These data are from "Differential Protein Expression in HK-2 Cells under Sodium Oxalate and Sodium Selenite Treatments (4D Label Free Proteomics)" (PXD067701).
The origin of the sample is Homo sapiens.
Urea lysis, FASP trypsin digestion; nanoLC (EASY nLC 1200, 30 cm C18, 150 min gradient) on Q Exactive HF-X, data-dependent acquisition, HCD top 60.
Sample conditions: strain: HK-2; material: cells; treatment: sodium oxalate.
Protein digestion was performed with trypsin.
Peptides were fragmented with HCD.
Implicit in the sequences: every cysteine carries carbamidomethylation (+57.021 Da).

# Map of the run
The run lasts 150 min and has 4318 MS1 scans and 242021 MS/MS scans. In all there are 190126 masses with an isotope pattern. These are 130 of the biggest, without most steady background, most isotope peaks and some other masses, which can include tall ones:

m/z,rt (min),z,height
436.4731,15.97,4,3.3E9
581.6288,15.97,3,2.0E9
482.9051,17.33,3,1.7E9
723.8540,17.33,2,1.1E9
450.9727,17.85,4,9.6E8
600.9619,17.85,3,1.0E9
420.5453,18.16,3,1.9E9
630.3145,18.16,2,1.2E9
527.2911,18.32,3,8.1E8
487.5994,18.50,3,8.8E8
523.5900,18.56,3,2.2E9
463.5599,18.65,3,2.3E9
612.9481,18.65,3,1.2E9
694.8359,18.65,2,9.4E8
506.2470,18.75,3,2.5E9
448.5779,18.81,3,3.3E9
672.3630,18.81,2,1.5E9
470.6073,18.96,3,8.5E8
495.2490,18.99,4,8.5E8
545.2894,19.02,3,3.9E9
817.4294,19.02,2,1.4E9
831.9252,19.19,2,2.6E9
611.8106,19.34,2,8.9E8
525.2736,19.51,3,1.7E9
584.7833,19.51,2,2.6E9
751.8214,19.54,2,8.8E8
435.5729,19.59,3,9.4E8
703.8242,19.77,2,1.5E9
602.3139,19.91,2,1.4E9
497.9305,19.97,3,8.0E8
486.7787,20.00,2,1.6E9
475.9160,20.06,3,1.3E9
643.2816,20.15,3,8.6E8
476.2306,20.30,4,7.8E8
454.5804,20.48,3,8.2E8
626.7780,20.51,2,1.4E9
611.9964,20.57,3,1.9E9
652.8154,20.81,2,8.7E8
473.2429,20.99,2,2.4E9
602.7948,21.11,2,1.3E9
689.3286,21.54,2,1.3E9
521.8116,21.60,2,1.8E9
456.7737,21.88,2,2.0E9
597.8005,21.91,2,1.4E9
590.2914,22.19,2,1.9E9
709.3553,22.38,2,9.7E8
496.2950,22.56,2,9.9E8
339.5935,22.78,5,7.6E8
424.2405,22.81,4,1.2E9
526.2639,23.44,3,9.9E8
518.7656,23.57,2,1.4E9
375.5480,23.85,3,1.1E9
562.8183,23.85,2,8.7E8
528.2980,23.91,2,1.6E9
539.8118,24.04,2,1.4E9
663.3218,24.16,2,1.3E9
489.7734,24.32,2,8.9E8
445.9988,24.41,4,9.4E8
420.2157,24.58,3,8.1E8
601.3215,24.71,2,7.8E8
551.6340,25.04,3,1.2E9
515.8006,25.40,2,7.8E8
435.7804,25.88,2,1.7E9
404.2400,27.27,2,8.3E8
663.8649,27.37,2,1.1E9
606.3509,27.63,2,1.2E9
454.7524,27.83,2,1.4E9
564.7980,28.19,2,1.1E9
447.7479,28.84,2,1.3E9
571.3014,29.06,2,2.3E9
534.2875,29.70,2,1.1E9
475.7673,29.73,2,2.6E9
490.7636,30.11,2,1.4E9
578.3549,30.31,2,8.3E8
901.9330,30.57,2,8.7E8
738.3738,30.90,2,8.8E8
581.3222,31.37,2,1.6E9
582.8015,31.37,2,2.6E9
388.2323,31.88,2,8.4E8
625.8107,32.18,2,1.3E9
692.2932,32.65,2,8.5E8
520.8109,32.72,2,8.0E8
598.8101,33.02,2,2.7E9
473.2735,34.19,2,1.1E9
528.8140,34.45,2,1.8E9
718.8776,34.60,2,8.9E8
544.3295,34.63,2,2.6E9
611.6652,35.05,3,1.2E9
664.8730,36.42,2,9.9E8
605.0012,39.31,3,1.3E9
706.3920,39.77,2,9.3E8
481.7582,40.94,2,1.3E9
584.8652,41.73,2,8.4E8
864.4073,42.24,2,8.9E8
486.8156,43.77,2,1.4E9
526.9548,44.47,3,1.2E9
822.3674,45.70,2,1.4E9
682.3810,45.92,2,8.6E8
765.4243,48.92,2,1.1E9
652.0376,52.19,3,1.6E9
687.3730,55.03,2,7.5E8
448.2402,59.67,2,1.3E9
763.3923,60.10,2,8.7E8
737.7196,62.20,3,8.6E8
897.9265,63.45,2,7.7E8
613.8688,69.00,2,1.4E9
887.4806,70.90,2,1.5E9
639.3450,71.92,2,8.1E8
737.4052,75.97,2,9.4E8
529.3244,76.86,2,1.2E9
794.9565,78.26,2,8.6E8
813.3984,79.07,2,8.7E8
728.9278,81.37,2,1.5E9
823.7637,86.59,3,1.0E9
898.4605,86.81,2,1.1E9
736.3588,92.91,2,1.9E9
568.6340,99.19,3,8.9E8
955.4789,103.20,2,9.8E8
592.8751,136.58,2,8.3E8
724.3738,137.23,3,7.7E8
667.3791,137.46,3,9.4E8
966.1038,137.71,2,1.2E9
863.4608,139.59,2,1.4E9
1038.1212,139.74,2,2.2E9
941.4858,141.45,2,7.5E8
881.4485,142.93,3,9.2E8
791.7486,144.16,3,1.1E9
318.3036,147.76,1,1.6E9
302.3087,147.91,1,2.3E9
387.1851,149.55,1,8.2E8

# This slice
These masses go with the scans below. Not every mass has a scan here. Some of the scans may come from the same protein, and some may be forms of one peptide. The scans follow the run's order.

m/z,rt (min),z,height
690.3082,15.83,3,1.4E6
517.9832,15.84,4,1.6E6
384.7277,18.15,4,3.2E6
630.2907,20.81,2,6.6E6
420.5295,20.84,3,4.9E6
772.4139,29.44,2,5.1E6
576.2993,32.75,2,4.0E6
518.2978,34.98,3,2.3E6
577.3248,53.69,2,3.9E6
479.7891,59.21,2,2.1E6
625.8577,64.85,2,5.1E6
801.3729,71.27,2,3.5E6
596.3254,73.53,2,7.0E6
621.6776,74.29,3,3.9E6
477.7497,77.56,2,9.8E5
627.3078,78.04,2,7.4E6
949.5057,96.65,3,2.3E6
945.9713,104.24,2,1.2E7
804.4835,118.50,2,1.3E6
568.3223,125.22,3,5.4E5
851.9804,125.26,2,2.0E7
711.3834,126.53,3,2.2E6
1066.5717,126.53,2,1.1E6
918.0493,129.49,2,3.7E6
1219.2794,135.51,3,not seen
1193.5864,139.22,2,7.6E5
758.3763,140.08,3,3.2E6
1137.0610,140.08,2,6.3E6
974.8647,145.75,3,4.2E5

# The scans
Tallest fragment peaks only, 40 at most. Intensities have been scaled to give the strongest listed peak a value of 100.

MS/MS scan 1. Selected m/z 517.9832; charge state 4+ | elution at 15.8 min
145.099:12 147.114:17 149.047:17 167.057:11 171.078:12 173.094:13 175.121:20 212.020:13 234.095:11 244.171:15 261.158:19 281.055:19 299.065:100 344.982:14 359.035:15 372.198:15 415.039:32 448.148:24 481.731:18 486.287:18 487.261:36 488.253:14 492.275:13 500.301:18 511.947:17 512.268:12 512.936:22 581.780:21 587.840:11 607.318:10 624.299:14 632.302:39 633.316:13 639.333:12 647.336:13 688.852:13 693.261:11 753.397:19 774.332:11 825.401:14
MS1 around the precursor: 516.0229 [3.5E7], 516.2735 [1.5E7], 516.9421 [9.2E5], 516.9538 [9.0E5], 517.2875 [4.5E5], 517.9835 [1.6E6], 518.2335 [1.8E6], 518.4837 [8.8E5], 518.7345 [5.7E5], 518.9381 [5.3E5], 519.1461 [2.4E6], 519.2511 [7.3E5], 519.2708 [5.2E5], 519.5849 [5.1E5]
Identified fragments: 147.11 -> y1 +K, 261.16 -> y2 +N, 487.26 -> y4 +PE, 624.30 -> y5 +H, 825.40 -> y7 +SN, 481.73 -> y8++ +H, 581.78 -> y10++ +AE, 632.30 -> y11++ +T, 448.15 -> b4, 372.20 -> y3-H2O, 234.10 -> a2
Peptide candidates:
* CTADMNITAEHSNHPENK [0.90]
Source protein: Receptor-type tyrosine-protein phosphatase gamma (PTPRG, P23470)

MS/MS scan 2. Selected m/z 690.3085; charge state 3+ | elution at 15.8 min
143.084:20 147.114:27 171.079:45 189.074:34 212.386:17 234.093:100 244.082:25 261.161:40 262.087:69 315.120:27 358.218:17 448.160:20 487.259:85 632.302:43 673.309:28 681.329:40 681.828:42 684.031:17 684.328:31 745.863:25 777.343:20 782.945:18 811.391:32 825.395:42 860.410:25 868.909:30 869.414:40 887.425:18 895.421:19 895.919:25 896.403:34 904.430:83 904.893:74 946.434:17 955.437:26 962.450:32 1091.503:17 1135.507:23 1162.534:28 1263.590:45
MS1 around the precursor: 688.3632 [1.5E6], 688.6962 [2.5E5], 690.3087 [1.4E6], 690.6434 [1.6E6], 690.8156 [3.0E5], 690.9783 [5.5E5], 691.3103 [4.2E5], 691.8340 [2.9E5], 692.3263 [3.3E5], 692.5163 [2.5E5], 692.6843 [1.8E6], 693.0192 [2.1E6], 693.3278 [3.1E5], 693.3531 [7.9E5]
The same neutral mass as scan 1, in a different charge state and at about the same time. Recurring here: scan 1's b4, y1, y2, y4, y7 and y11++.
Identified fragments: 147.11 -> y1 +K, 261.16 -> y2 +N, 487.26 -> y4 +PE, 825.40 -> y7 +SNH, 962.45 -> y8 +H, 1091.50 -> y9 +E, 1162.53 -> y10 +A, 1263.59 -> y11 +T, 632.30 -> y11++, 745.86 -> y13++ +NI, 811.39 -> y14++ +M, 868.91 -> y15++ +D, 904.43 -> y16++ +A, 262.09 -> b2 +CT, 448.16 -> b4 +AD, 904.89 -> b16++, 895.42 -> y16-H2O++, 895.92 -> y16-NH3++, 946.43 -> y17-NH3++, 244.08 -> b2-H2O, 315.12 -> b3-H2O, 234.09 -> a2, 869.41 -> y15++ isotope
Peptide candidates:
* CTADMNITAEHSNHPENK [0.99]
Source protein: Receptor-type tyrosine-protein phosphatase gamma (PTPRG, P23470)

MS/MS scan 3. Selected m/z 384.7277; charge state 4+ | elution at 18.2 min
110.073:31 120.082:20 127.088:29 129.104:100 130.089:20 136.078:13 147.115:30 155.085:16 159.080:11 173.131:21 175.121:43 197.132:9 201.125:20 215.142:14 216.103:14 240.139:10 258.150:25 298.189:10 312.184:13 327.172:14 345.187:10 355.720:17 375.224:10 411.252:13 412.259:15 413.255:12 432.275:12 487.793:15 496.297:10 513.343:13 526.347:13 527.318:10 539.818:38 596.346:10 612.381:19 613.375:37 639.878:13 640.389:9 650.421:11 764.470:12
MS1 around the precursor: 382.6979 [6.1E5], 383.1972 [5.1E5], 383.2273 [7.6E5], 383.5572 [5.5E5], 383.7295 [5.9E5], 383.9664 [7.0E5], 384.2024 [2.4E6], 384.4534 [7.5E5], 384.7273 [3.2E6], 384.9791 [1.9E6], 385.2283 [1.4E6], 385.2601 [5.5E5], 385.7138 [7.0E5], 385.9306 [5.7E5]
Identified fragments: 175.12 -> y1 +R, 513.34 -> y4 +KPL, 650.42 -> y5 +H, 764.47 -> y6 +N, 432.28 -> y7++ +V, 496.30 -> y8++ +Q, 539.82 -> y9++ +S, 596.35 -> y10++ +I, 639.88 -> y11++ +S, 159.08 -> b2 +TG, 258.15 -> b3 +V, 345.19 -> b4 +S, 487.79 -> y8-NH3++, 240.14 -> b3-H2O, 327.17 -> b4-H2O, 110.07 -> imm H
Peptide candidates:
* TGVSISQVNHKPLR [0.99]
Source protein: Flotillin-1 (FLOT1, O75955)

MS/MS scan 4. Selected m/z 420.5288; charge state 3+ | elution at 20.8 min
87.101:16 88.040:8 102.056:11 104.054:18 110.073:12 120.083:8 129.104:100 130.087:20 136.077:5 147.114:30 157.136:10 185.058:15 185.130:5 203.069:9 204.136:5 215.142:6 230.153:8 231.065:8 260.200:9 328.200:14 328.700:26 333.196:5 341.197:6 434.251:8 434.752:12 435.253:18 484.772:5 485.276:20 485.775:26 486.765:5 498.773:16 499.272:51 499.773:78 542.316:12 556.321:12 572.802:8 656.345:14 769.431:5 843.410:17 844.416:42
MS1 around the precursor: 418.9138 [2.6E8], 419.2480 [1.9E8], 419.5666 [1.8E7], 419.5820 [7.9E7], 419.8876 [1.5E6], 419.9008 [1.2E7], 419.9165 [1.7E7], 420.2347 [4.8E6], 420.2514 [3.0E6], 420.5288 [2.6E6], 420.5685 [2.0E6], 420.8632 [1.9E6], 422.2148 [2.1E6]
Identified fragments: 147.11 -> y1 +K, 204.14 -> y2 +G, 341.20 -> y3 +H, 656.35 -> y6 +SDL, 769.43 -> y7 +L, 231.07 -> b2 +DD, 129.10 -> y1-H2O, 130.09 -> y1-NH3, 88.04 -> a1, 203.07 -> a2, 102.06 -> imm E, 104.05 -> imm M, 110.07 -> imm H
Peptide candidates:
* DDMELSDLHGK [0.99]
Source protein: Pyruvate dehydrogenase phosphatase regulatory subunit, mitochondrial (PDPR, Q8NCN5)

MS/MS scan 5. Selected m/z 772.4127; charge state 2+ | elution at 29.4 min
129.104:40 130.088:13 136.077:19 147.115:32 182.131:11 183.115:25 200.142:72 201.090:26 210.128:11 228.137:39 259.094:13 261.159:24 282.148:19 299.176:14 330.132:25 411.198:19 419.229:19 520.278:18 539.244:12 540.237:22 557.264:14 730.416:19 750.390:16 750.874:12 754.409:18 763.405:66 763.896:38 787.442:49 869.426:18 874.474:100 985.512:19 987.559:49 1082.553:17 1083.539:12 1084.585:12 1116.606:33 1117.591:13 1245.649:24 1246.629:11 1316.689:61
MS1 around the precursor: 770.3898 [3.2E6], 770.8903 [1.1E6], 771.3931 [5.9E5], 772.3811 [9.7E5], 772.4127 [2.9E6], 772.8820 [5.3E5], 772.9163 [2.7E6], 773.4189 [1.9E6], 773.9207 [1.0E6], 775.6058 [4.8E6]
Identified fragments: 147.12 -> y1 +K, 261.16 -> y2 +N, 419.23 -> y4 +SA, 520.28 -> y5 +T, 730.42 -> y7 +PL, 787.44 -> y8 +G, 874.47 -> y9 +S, 987.56 -> y10 +I, 1116.61 -> y11 +E, 1245.65 -> y12 +E, 1316.69 -> y13 +A, 228.14 -> b2 +QV, 299.18 -> b3 +A, 557.26 -> b5 +EE, 129.10 -> y1-H2O, 130.09 -> y1-NH3, 210.13 -> b2-H2O, 282.15 -> b3-NH3, 411.20 -> b4-NH3, 540.24 -> b5-NH3, 200.14 -> a2, 763.41 -> precursor-H2O++, 763.90 -> precursor-NH3++, 201.09 -> int AE, 259.09 -> int EE, 330.13 -> int AEE
Peptide candidates:
* QVAEEISGPLTSANK [0.99]
Source protein: Flotillin-1 (FLOT1, O75955)

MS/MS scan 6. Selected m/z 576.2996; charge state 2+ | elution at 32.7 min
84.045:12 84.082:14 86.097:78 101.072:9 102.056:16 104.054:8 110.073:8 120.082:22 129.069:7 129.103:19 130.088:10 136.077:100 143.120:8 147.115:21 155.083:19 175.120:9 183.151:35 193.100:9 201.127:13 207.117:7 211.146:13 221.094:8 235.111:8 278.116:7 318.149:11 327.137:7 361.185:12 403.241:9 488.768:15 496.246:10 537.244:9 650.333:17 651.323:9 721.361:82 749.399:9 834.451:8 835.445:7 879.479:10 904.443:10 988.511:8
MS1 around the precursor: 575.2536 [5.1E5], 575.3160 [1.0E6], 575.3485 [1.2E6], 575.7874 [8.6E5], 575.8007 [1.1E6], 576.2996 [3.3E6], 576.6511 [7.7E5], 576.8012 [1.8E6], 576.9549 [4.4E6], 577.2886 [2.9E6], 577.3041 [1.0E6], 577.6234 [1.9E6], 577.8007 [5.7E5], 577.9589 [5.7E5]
Identified fragments: 147.12 -> y1 +K, 496.25 -> y4 +SFD, 721.36 -> y6 +PQ, 361.19 -> y6++, 834.45 -> y7 +L, 988.51 -> y9 +GP, 221.09 -> b2 +YG, 318.15 -> b3 +P, 129.10 -> y1-H2O, 130.09 -> y1-NH3, 193.10 -> a2, 155.08 -> int GP, 183.15 -> int PL-CO, 207.12 -> int SF-CO, 211.15 -> int PL, 235.11 -> int SF, 84.05 -> imm Q-NH3, 84.08 -> imm K-NH3, 86.10 -> imm L/I, 101.07 -> imm Q, 120.08 -> imm F, 136.08 -> imm Y
Peptide candidates:
* YGPLPQSFDK [0.99]
Source protein: Cytochrome c oxidase subunit 4 isoform 1, mitochondrial (COX4I1, P13073)

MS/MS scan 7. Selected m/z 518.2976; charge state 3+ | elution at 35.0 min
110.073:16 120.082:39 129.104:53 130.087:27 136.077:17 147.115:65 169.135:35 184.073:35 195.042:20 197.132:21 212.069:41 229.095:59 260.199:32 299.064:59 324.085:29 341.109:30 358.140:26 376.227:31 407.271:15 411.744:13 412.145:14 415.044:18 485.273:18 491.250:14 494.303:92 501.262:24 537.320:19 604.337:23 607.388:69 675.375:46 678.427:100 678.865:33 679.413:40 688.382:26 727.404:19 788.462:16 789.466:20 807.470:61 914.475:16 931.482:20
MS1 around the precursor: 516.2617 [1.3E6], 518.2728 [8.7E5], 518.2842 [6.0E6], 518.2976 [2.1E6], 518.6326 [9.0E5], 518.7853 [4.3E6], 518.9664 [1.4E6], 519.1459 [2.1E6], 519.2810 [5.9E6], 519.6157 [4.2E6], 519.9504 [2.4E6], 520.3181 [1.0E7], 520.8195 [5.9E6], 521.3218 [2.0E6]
Identified fragments: 147.12 -> y1 +K, 491.25 -> y4 +EQS, 604.34 -> y5 +L, 675.38 -> y6 +A, 788.46 -> y7 +L, 727.40 -> y13++, 485.27 -> y13+++, 197.13 -> b2 +VP, 537.32 -> b5 +PDK, 129.10 -> y1-H2O, 130.09 -> y1-NH3, 169.14 -> a2
Peptide candidates:
* VPPDKDLLALEQSK [0.99]
Source protein: Pyruvate dehydrogenase phosphatase regulatory subunit, mitochondrial (PDPR, Q8NCN5)

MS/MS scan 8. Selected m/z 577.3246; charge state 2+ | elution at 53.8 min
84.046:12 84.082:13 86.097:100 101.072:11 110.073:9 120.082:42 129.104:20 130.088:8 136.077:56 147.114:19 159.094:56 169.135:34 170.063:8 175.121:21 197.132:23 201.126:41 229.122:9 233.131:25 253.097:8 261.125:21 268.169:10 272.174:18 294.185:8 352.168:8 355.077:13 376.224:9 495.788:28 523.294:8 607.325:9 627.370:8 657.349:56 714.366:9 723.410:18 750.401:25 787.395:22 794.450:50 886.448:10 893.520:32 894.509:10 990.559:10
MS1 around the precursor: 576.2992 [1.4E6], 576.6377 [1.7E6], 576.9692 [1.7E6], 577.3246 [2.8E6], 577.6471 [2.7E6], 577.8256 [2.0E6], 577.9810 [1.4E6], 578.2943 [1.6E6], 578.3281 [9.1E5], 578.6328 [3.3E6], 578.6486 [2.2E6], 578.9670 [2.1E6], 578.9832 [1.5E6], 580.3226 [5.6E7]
Identified fragments: 147.11 -> y1 +K, 376.22 -> y3 +TQ, 523.29 -> y4 +F, 723.41 -> y6 +SL, 794.45 -> y7 +A, 893.52 -> y8 +V, 495.79 -> y9++ +P, 261.13 -> b2 +YP, 129.10 -> y1-H2O, 130.09 -> y1-NH3, 233.13 -> a2, 169.14 -> int PV-CO, 197.13 -> int PV, 201.13 -> int SL, 268.17 -> int PVA, 84.05 -> imm Q-NH3, 84.08 -> imm K-NH3, 86.10 -> imm L/I, 101.07 -> imm Q, 120.08 -> imm F, 136.08 -> imm Y
Peptide candidates:
* YPVASLFTQK [0.99]
Source protein: Pyruvate dehydrogenase phosphatase regulatory subunit, mitochondrial (PDPR, Q8NCN5)

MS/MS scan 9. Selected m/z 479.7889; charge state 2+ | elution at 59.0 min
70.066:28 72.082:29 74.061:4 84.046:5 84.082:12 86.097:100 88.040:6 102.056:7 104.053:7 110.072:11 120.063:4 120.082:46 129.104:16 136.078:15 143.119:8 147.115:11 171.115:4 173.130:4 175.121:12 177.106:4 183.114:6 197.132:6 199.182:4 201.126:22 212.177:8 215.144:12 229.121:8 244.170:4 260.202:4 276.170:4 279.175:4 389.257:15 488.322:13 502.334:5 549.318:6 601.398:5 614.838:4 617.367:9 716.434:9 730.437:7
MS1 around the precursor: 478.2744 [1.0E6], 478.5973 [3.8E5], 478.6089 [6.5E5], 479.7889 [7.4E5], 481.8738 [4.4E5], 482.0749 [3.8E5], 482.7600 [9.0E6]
Identified fragments: 175.12 -> y1 +R, 276.17 -> y2 +T, 389.26 -> y3 +L, 502.33 -> y4 +I, 617.37 -> y5 +D, 229.12 -> b2 +EV, 102.06 -> a1, 201.13 -> a2, 72.08 -> imm V, 74.06 -> imm T, 84.05 -> imm E-H2O, 86.10 -> imm L/I, 88.04 -> imm D
Peptide candidates:
* EVLDILTR [0.90]
Source protein: Flotillin-1 (FLOT1, O75955)

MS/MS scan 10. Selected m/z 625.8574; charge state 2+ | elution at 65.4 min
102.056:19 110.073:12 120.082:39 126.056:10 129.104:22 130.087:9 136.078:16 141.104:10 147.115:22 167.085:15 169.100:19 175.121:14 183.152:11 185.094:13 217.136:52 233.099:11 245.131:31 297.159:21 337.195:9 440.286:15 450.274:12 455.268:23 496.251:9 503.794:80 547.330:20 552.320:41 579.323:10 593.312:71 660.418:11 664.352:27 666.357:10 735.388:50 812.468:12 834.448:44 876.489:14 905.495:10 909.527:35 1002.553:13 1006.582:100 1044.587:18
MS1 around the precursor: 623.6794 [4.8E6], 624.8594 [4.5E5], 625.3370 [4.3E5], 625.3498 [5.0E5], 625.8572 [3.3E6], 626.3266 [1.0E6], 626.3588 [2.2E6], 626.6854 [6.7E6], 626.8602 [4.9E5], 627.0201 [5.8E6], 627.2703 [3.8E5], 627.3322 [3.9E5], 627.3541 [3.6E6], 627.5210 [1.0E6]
Identified fragments: 175.12 -> y1 +R, 812.47 -> y8, 909.53 -> y9 +P, 455.27 -> y9++, 1006.58 -> y10 +P, 503.79 -> y10++, 552.32 -> y11++ +P, 245.13 -> b2 +FP, 593.31 -> b6, 664.35 -> b7 +A, 217.14 -> a2, 141.10 -> int PA-CO, 169.10 -> int PA, 102.06 -> imm E, 120.08 -> imm F
Peptide candidates:
* FPPPGPAEGLLR [0.99]
Source protein: Methylosome subunit pICln (CLNS1A, P54105)

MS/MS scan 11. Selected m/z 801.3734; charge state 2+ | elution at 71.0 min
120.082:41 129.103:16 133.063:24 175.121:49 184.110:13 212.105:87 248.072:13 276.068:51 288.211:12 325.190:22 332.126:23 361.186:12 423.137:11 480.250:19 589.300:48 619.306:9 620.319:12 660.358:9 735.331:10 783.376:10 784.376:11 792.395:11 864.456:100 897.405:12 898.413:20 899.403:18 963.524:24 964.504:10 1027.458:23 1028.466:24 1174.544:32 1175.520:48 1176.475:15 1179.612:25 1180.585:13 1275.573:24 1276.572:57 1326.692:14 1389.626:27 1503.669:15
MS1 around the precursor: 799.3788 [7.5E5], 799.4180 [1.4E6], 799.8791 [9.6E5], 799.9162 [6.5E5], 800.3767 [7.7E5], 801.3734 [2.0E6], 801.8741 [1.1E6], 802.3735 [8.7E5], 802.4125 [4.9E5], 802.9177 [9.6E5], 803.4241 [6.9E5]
Identified fragments: 480.25 -> y4, 864.46 -> y8, 963.52 -> y9 +V, 1179.61 -> y11 +SE, 276.07 -> b2 +DC, 423.14 -> b3 +F, 129.10 -> y1-H2O, 248.07 -> a2, 589.30 -> int PTSVFG, 120.08 -> imm F
Peptide candidates:
* DCFSEVPTSVFGEK [0.90]
Source protein: Nucleolar protein 56 (NOP56, O00567)

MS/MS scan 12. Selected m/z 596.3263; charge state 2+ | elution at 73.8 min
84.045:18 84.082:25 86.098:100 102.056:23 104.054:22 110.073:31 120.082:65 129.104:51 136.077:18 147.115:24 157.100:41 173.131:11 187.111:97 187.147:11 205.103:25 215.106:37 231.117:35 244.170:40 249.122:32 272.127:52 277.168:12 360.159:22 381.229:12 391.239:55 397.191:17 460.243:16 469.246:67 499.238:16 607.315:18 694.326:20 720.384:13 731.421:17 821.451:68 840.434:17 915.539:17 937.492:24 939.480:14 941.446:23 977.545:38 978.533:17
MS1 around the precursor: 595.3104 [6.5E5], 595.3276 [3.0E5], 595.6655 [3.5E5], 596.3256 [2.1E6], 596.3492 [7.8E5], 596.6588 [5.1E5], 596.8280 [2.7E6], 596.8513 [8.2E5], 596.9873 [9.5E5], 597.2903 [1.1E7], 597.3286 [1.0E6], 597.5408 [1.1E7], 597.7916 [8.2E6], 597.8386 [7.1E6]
Identified fragments: 147.12 -> y1 +K, 391.24 -> y3 +PF, 607.32 -> y5 +TD, 821.45 -> y7 +TI, 977.55 -> y9 +GV, 215.11 -> b2 +DV, 272.13 -> b3 +G, 129.10 -> y1-H2O, 187.11 -> a2, 157.10 -> int VG, 360.16 -> int DPF, 84.08 -> imm K-NH3, 86.10 -> imm L/I, 120.08 -> imm F
Peptide candidates:
* DVGVTITDPFK [0.99]
Source protein: Destrin (DSTN, P60981)

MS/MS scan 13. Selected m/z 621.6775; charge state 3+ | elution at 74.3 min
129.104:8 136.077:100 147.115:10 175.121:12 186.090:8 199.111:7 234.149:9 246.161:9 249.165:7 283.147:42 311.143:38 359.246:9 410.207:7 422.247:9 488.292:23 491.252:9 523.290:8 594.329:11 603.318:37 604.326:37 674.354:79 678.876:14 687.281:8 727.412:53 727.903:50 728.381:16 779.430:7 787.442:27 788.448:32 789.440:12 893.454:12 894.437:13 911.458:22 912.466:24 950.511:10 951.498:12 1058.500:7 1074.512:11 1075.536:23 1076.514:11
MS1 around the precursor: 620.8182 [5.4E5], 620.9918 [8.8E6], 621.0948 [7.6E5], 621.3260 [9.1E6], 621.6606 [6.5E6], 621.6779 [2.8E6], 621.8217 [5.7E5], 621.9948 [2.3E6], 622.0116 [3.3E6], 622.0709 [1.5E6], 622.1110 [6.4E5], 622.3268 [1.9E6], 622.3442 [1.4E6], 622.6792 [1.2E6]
Relative to scan 7, the neutral mass is about 310.14 Da heavier. The peaks in common include that scan's y1, y4, y5, y7 and y13++.
Identified fragments: 147.12 -> y1 +K, 234.15 -> y2 +S, 491.25 -> y4 +EQ, 604.33 -> y5 +L, 788.45 -> y7 +LA, 678.88 -> y12++, 727.41 -> y13++ +P, 311.14 -> b2 +YF, 410.21 -> b3 +V, 1075.54 -> b9, 129.10 -> y1-H2O, 1058.50 -> b9-NH3, 283.15 -> a2, 136.08 -> imm Y
Peptide candidates:
* YFVPPDKDLLALEQSK [0.99]
Source protein: Pyruvate dehydrogenase phosphatase regulatory subunit, mitochondrial (PDPR, Q8NCN5)

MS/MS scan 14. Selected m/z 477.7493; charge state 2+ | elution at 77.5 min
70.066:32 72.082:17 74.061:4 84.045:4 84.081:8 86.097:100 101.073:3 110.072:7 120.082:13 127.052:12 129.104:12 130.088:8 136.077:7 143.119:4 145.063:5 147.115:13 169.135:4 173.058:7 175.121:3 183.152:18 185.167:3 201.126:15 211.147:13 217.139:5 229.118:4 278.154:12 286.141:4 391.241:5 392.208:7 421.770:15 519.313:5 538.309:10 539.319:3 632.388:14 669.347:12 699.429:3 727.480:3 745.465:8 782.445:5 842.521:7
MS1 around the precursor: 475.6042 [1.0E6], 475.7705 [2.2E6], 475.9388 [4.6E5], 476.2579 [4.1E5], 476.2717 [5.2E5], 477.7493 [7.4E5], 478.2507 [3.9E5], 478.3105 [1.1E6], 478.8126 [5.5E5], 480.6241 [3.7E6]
Identified fragments: 147.12 -> y1 +K, 278.15 -> y2 +M, 391.24 -> y3 +L, 538.31 -> y4 +F, 669.35 -> y5 +M, 782.45 -> y6 +L, 173.06 -> b2 +GD, 286.14 -> b3 +L, 129.10 -> y1-H2O, 130.09 -> y1-NH3, 145.06 -> a2, 201.13 -> int DL-CO, 229.12 -> int DL, 84.08 -> imm K-NH3, 86.10 -> imm L/I, 120.08 -> imm F
Peptide candidates:
* GDLMFLMK [0.99]
Source protein: Chromobox protein homolog 5 (CBX5, P45973)

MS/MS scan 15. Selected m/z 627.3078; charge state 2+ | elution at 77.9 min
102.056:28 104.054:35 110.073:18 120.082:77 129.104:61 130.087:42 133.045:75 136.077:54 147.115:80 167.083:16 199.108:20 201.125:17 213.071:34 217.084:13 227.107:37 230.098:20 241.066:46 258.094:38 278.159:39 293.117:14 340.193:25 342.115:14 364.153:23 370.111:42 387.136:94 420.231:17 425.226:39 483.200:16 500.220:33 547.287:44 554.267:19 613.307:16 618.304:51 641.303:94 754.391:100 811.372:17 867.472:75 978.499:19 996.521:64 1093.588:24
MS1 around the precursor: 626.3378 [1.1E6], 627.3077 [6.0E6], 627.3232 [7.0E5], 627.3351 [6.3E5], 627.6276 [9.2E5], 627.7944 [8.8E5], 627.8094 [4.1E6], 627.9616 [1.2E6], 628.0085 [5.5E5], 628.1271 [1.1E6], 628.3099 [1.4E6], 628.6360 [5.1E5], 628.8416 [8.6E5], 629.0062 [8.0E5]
Identified fragments: 147.12 -> y1 +K, 278.16 -> y2 +M, 425.23 -> y3 +F, 554.27 -> y4 +E, 641.30 -> y5 +S, 754.39 -> y6 +I, 867.47 -> y7 +L, 996.52 -> y8 +E, 547.29 -> y9++ +P, 258.09 -> b2 +CP, 387.14 -> b3 +E, 500.22 -> b4 +L, 613.31 -> b5 +I, 129.10 -> y1-H2O, 130.09 -> y1-NH3, 978.50 -> y8-H2O, 811.37 -> b7-H2O, 133.05 -> a1, 230.10 -> a2, 618.30 -> precursor-H2O++, 199.11 -> int PE-CO, 201.13 -> int IS, 217.08 -> int SE, 227.11 -> int PE, 340.19 -> int PEL, 364.15 -> int SEF, 102.06 -> imm E, 104.05 -> imm M, 120.08 -> imm F
Peptide candidates:
* CPELISEFMK [0.99]
Source protein: Chromobox protein homolog 5 (CBX5, P45973)

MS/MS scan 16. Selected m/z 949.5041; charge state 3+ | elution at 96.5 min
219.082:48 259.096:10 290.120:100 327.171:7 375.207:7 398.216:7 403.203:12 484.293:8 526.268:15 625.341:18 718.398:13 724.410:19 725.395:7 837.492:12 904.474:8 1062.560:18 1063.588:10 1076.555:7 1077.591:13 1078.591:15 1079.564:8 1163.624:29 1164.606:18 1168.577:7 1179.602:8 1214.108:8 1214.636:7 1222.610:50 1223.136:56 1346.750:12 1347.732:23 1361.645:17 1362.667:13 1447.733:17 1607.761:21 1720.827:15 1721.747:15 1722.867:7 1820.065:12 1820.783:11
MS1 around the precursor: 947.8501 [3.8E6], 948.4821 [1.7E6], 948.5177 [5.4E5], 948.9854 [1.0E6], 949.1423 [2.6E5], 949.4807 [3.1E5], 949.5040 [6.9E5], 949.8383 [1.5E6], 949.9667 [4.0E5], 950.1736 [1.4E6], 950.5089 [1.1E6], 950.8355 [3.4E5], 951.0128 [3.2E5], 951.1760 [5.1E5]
Identified fragments: 484.29 -> y4, 718.40 -> y6 +AY, 904.47 -> y8 +SV, 1062.56 -> y10 +GT, 1163.62 -> y11 +T, 1447.73 -> y15, 1607.76 -> y16 +C, 1222.61 -> y24++, 219.08 -> b2 +SM, 290.12 -> b3 +A, 403.20 -> b4 +L, 1214.11 -> y24-NH3++, 375.21 -> a4, 526.27 -> int PTQAQ
Peptide candidates:
* SMALPTQAQVVICGGGITGTSVAYHLSK [0.90]
Source protein: Pyruvate dehydrogenase phosphatase regulatory subunit, mitochondrial (PDPR, Q8NCN5)

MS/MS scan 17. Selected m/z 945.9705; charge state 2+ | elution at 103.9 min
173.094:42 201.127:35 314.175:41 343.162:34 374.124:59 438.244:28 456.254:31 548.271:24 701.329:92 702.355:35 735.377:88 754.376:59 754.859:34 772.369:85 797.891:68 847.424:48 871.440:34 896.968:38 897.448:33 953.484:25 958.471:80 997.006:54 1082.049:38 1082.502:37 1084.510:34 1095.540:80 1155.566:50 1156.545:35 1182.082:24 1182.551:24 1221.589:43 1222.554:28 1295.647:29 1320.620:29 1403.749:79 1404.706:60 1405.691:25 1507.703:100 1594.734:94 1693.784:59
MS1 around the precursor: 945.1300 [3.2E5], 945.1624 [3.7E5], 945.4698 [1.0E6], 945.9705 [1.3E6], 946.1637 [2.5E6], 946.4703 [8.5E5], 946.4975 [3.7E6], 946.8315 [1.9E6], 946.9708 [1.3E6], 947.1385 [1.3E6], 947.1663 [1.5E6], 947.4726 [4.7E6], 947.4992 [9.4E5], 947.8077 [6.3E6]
Identified fragments: -
Peptide candidates: not identified

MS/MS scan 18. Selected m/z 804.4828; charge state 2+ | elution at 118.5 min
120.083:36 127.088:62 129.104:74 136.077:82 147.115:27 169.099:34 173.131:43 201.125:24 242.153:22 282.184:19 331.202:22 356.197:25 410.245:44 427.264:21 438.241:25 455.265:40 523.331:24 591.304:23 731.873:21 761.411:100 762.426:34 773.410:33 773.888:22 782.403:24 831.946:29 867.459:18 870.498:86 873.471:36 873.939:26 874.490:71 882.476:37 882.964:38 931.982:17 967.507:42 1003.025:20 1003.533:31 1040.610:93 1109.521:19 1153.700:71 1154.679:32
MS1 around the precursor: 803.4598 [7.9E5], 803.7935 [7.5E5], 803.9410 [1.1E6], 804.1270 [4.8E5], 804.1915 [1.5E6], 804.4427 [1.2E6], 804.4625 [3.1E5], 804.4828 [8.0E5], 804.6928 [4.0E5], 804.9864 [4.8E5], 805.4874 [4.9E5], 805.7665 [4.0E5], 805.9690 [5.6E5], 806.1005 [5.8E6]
Identified fragments: 147.12 -> y1 +K, 331.20 -> y3 +SP, 870.50 -> y8, 1040.61 -> y10 +GI, 1153.70 -> y11 +I, 242.15 -> b3 +AGL, 356.20 -> b4 +N, 455.27 -> b5 +V, 129.10 -> y1-H2O, 427.26 -> y4-NH3, 438.24 -> b5-NH3
Peptide candidates:
* AGLNVIGIPSEIISPK [0.90]
Source protein: Pyruvate dehydrogenase phosphatase regulatory subunit, mitochondrial (PDPR, Q8NCN5)

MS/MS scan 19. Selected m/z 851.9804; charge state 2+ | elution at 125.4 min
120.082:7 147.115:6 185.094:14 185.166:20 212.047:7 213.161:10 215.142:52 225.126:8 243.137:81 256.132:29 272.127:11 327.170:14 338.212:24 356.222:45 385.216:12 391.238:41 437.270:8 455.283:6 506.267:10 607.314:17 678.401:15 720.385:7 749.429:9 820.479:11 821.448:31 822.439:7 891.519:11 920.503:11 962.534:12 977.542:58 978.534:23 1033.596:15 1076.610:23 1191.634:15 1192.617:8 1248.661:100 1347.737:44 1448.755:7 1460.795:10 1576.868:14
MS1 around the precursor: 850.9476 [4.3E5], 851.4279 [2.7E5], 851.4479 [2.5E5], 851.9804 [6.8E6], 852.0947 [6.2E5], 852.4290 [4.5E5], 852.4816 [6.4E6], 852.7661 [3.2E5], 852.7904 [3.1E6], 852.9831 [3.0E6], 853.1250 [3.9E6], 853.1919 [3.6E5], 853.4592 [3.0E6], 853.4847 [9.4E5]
Relative to scan 12, this peptide measures about 511.31 Da heavier. Recurring here: that scan's y1, y3, y5, y7 and y9.
Identified fragments: 147.12 -> y1 +K, 391.24 -> y3 +PF, 506.27 -> y4 +D, 607.31 -> y5 +T, 821.45 -> y7 +TI, 920.50 -> y8 +V, 977.54 -> y9 +G, 1076.61 -> y10 +V, 1191.63 -> y11 +D, 1248.66 -> y12 +G, 1347.74 -> y13 +V, 1460.80 -> y14 +L, 243.14 -> b2 +EI, 356.22 -> b3 +L, 225.13 -> b2-H2O, 338.21 -> b3-H2O, 215.14 -> a2, 185.17 -> int LV-CO, 213.16 -> int LV, 272.13 -> int VGD, 120.08 -> imm F
Peptide candidates:
* EILVGDVGVTITDPFK [0.99]
Source protein: Destrin (DSTN, P60981)

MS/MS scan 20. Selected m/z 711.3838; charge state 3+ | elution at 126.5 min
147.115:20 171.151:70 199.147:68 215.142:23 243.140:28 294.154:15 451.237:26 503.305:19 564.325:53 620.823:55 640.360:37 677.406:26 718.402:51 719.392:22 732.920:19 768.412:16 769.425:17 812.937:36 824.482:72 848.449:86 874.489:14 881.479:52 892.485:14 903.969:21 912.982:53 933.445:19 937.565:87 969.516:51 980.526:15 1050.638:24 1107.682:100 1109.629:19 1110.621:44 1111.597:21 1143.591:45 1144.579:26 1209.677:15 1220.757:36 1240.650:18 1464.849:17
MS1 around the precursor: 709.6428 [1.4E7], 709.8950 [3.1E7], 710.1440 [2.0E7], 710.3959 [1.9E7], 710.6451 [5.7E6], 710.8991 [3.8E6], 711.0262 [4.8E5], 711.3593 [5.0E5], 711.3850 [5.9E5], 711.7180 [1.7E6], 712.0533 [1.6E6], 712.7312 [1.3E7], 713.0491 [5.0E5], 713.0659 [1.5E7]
Identified fragments: 147.12 -> y1 +K, 933.45 -> y7, 1143.59 -> y9 +PI, 1240.65 -> y10 +P, 620.82 -> y10++, 451.24 -> b4, 564.33 -> b5 +I, 677.41 -> b6 +I, 892.49 -> b8 +QS, 812.94 -> b14++, 874.49 -> b8-H2O
Peptide candidates:
* IHEAIIQSPPIDYFDVFK [0.90]
Source protein: Damage-control phosphatase ARMT1 (ARMT1, Q9H993)

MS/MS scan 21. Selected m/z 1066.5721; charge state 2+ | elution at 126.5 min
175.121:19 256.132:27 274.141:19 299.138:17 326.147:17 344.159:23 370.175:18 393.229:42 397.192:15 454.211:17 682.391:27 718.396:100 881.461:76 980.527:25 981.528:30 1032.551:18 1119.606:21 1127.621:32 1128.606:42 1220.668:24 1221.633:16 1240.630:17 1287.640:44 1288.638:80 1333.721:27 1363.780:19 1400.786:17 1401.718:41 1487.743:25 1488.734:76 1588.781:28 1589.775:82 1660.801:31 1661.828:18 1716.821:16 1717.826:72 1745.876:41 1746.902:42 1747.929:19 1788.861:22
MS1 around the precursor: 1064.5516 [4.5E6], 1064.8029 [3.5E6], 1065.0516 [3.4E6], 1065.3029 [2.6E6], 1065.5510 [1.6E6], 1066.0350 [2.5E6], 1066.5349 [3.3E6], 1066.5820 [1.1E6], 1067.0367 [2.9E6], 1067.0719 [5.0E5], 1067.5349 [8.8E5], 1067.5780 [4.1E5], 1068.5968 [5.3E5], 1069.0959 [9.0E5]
Identified fragments: 1240.63 -> y10
Peptide candidates:
* IHEAIIQSPPIDYFDVFK [0.60]
* TKEAGMQPQLQIRGVGFDR at M+1 [0.10]
More than one sequence is compatible with the scan.
Source protein: Damage-control phosphatase ARMT1 (ARMT1, Q9H993), if the peptide is right

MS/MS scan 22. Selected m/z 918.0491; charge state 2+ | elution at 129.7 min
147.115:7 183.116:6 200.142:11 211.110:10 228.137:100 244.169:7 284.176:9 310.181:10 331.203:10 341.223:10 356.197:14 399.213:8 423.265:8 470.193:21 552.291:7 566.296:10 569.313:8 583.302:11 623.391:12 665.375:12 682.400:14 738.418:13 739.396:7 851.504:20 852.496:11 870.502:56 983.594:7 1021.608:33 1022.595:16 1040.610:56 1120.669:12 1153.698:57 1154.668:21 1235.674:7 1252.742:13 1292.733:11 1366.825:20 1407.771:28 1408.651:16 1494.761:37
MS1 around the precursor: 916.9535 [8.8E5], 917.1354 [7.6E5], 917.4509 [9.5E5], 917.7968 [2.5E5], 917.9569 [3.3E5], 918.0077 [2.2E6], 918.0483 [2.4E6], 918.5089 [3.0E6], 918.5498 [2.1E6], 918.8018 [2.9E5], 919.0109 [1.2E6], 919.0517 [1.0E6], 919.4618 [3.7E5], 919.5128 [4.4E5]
Against scan 18, this peptide measures about 227.13 Da heavier. Recurring here: that scan's y1, y3, y8, y10 and y11. Moved by the same mass: scan 18's b5 to 682.40 (b7 here).
Identified fragments: 147.12 -> y1 +K, 244.17 -> y2 +P, 331.20 -> y3 +S, 870.50 -> y8, 983.59 -> y9 +I, 1040.61 -> y10 +G, 1153.70 -> y11 +I, 1366.83 -> y13 +NV, 228.14 -> b2 +IN, 356.20 -> b4 +AG, 682.40 -> b7 +LNV, 852.50 -> b9 +IG, 1022.60 -> y10-H2O, 211.11 -> b2-NH3, 566.30 -> b6-NH3, 665.38 -> b7-NH3, 200.14 -> a2
Peptide candidates:
* INAGLNVIGIPSEIISPK [0.99]
Source protein: Pyruvate dehydrogenase phosphatase regulatory subunit, mitochondrial (PDPR, Q8NCN5)

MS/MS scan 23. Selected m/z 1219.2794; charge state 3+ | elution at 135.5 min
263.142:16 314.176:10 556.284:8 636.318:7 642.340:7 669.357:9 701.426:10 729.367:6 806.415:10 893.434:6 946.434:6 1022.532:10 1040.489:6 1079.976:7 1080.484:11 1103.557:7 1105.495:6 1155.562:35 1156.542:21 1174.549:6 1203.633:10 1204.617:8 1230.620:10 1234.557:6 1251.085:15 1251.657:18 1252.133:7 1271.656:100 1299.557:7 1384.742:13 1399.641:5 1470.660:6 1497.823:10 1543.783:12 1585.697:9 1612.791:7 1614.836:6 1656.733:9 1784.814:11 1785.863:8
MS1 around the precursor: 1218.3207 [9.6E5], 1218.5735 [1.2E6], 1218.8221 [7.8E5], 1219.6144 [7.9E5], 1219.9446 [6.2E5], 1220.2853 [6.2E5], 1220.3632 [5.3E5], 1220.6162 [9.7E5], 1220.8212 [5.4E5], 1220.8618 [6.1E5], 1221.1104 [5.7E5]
Identified fragments: 1103.56 -> y9, 1271.66 -> y11 +PA, 636.32 -> y11++, 1384.74 -> y12 +L, 1497.82 -> y13 +L, 314.18 -> b3 +[+42.0106]-SAI, 669.36 -> b6 +QNL, 806.42 -> b7 +H, 893.43 -> b8 +S, 1155.56 -> b10 +FD, 1399.64 -> b12 +PF, 1585.70 -> b14 +AD, 1656.73 -> b15 +A, 1079.98 -> b20++, 1080.48 -> b20++ isotope
Peptide candidates:
* [+42.0106]-SAIQNLHSFDPFADASKGDDLLPAGTEDYIHIR [0.90]
Source protein: Eukaryotic translation initiation factor 1 (EIF1, P41567)

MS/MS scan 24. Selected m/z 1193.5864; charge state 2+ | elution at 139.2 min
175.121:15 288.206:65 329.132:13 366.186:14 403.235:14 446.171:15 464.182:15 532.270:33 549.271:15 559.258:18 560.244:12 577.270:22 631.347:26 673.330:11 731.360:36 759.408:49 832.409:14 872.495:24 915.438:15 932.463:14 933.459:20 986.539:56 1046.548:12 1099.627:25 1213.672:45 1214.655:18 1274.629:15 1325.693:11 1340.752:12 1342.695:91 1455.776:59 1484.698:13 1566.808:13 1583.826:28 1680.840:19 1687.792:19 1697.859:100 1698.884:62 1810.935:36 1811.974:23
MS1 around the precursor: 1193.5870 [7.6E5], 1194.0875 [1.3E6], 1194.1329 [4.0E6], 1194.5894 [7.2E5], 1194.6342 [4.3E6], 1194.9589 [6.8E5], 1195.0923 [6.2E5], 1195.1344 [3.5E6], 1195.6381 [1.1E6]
Identified fragments: 175.12 -> y1 +R, 731.36 -> y6, 832.41 -> y7 +T, 933.46 -> y8 +T, 1046.55 -> y9 +L, 1274.63 -> y11 +NN, 366.19 -> b3 +FFA, 915.44 -> y8-H2O
Peptide candidates:
* FFAFWGQDINNLTTPLECGR [0.90]
Source protein: Pyruvate dehydrogenase phosphatase regulatory subunit, mitochondrial (PDPR, Q8NCN5)

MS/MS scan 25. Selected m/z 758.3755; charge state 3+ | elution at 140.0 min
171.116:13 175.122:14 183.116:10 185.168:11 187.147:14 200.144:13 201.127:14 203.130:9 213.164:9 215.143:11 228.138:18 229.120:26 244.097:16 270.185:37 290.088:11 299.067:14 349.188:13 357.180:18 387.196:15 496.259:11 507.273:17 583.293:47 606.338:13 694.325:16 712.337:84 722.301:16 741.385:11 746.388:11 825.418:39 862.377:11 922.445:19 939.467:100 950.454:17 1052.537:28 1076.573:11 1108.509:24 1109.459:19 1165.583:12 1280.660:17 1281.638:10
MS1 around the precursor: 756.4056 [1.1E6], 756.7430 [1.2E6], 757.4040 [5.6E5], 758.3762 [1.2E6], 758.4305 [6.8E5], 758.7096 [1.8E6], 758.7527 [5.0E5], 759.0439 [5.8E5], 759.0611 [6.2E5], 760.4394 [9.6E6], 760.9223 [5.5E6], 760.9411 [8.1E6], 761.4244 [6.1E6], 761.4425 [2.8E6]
Identified fragments: 175.12 -> y1 +R, 349.19 -> y3 +SS, 496.26 -> y4 +F, 583.29 -> y5 +S, 712.34 -> y6 +E, 825.42 -> y7 +I, 939.47 -> y8 +N, 1280.66 -> y11 +DLI, 722.30 -> b7, 694.33 -> y6-H2O, 922.45 -> y8-NH3, 183.12 -> int IS-H2O, 200.14 -> int IN-CO, 201.13 -> int IS, 228.14 -> int IN, 229.12 -> int DI, 357.18 -> int NIE, 387.20 -> int DISA
Peptide candidates:
* SSMGMDISAIDLINIESFSSR [0.90]
Source protein: Nucleolar protein 56 (NOP56, O00567)

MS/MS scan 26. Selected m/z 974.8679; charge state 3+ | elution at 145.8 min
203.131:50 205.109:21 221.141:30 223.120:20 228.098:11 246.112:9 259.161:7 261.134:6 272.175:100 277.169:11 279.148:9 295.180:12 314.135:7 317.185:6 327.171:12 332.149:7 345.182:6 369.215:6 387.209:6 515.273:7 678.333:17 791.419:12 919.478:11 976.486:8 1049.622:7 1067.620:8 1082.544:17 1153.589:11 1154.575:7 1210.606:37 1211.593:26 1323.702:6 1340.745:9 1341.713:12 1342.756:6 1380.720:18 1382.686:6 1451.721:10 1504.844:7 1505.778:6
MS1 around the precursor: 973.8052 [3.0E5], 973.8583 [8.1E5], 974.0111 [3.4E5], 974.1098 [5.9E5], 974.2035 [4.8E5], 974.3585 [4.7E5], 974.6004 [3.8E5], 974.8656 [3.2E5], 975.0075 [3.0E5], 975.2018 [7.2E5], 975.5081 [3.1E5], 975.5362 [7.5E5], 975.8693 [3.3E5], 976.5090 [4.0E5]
Identified fragments: 272.18 -> y2 +PR, 387.21 -> y3 +D, 515.27 -> y4 +Q, 678.33 -> y5 +Y, 791.42 -> y6 +L, 919.48 -> y7 +Q, 1082.54 -> y8 +Y, 1153.59 -> y9 +A, 1210.61 -> y10 +G, 1323.70 -> y11 +L, 1380.72 -> y12 +G, 246.11 -> b3 +TGS, 345.18 -> b4 +V, 1067.62 -> b12, 228.10 -> b3-H2O, 327.17 -> b4-H2O, 1049.62 -> b12-H2O, 1340.75 -> b15-H2O, 317.19 -> a4
Peptide candidates:
* TGSVPSLAAGLLFGSLAGLGAYQLYQDPR [0.90]
Source protein: Transmembrane protein 14B (TMEM14B, Q9NUH8)

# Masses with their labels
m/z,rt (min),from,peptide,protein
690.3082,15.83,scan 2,CTADMNITAEHSNHPENK,PTPRG
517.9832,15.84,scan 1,CTADMNITAEHSNHPENK,PTPRG
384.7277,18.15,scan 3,TGVSISQVNHKPLR,FLOT1
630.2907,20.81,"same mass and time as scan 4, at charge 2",DDMELSDLHGK,PDPR
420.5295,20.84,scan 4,DDMELSDLHGK,PDPR
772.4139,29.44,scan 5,QVAEEISGPLTSANK,FLOT1
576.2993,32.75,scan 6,YGPLPQSFDK,COX4I1
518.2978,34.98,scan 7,VPPDKDLLALEQSK,PDPR
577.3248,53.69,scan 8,YPVASLFTQK,PDPR
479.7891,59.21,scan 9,EVLDILTR,FLOT1
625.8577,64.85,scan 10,FPPPGPAEGLLR,CLNS1A
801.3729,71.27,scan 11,DCFSEVPTSVFGEK,NOP56
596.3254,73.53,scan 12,DVGVTITDPFK,DSTN
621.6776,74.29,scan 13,YFVPPDKDLLALEQSK,PDPR
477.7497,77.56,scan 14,GDLMFLMK,CBX5
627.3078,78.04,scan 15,CPELISEFMK,CBX5
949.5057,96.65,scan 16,SMALPTQAQVVICGGGITGTSVAYHLSK,PDPR
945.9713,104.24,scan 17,unassigned,-
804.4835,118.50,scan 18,AGLNVIGIPSEIISPK,PDPR
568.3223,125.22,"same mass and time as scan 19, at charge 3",EILVGDVGVTITDPFK,DSTN
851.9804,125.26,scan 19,EILVGDVGVTITDPFK,DSTN
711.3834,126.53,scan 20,IHEAIIQSPPIDYFDVFK,ARMT1
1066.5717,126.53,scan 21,IHEAIIQSPPIDYFDVFK (uncertain),"ARMT1, if the peptide is right"
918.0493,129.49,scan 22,INAGLNVIGIPSEIISPK,PDPR
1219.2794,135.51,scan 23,[+42.0106]-SAIQNLHSFDPFADASKGDDLLPAGTEDYIHIR,EIF1
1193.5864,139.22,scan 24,FFAFWGQDINNLTTPLECGR,PDPR
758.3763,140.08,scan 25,SSMGMDISAIDLINIESFSSR,NOP56
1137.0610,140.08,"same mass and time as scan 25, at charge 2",SSMGMDISAIDLINIESFSSR,NOP56
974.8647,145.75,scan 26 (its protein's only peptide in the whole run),TGSVPSLAAGLLFGSLAGLGAYQLYQDPR,TMEM14B (rests on one peptide)

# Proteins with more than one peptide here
- Scans 3, 5 and 9: 3 peptides of Flotillin-1 (FLOT1, O75955). These scans cover residues 363-377, 396-403 and 412-425 of its 427 residues.
- Scans 4, 7, 8, 13, 16, 18, 22 and 24: 8 peptides of Pyruvate dehydrogenase phosphatase regulatory subunit, mitochondrial (PDPR, Q8NCN5). These scans cover residues 36-63, 143-160, 484-499, 718-737, 856-865 and 869-879 of its 879 residues.
- Scans 11 and 25: 2 peptides of Nucleolar protein 56 (NOP56, O00567). These scans cover residues 250-270 and 383-396 of its 594 residues.
- Scans 12 and 19: 2 peptides of Destrin (DSTN, P60981). These scans cover residues 54-69 of its 165 residues.
- Scans 14 and 15: 2 peptides of Chromobox protein homolog 5 (CBX5, P45973). These scans cover residues 59-68 and 134-141 of its 191 residues.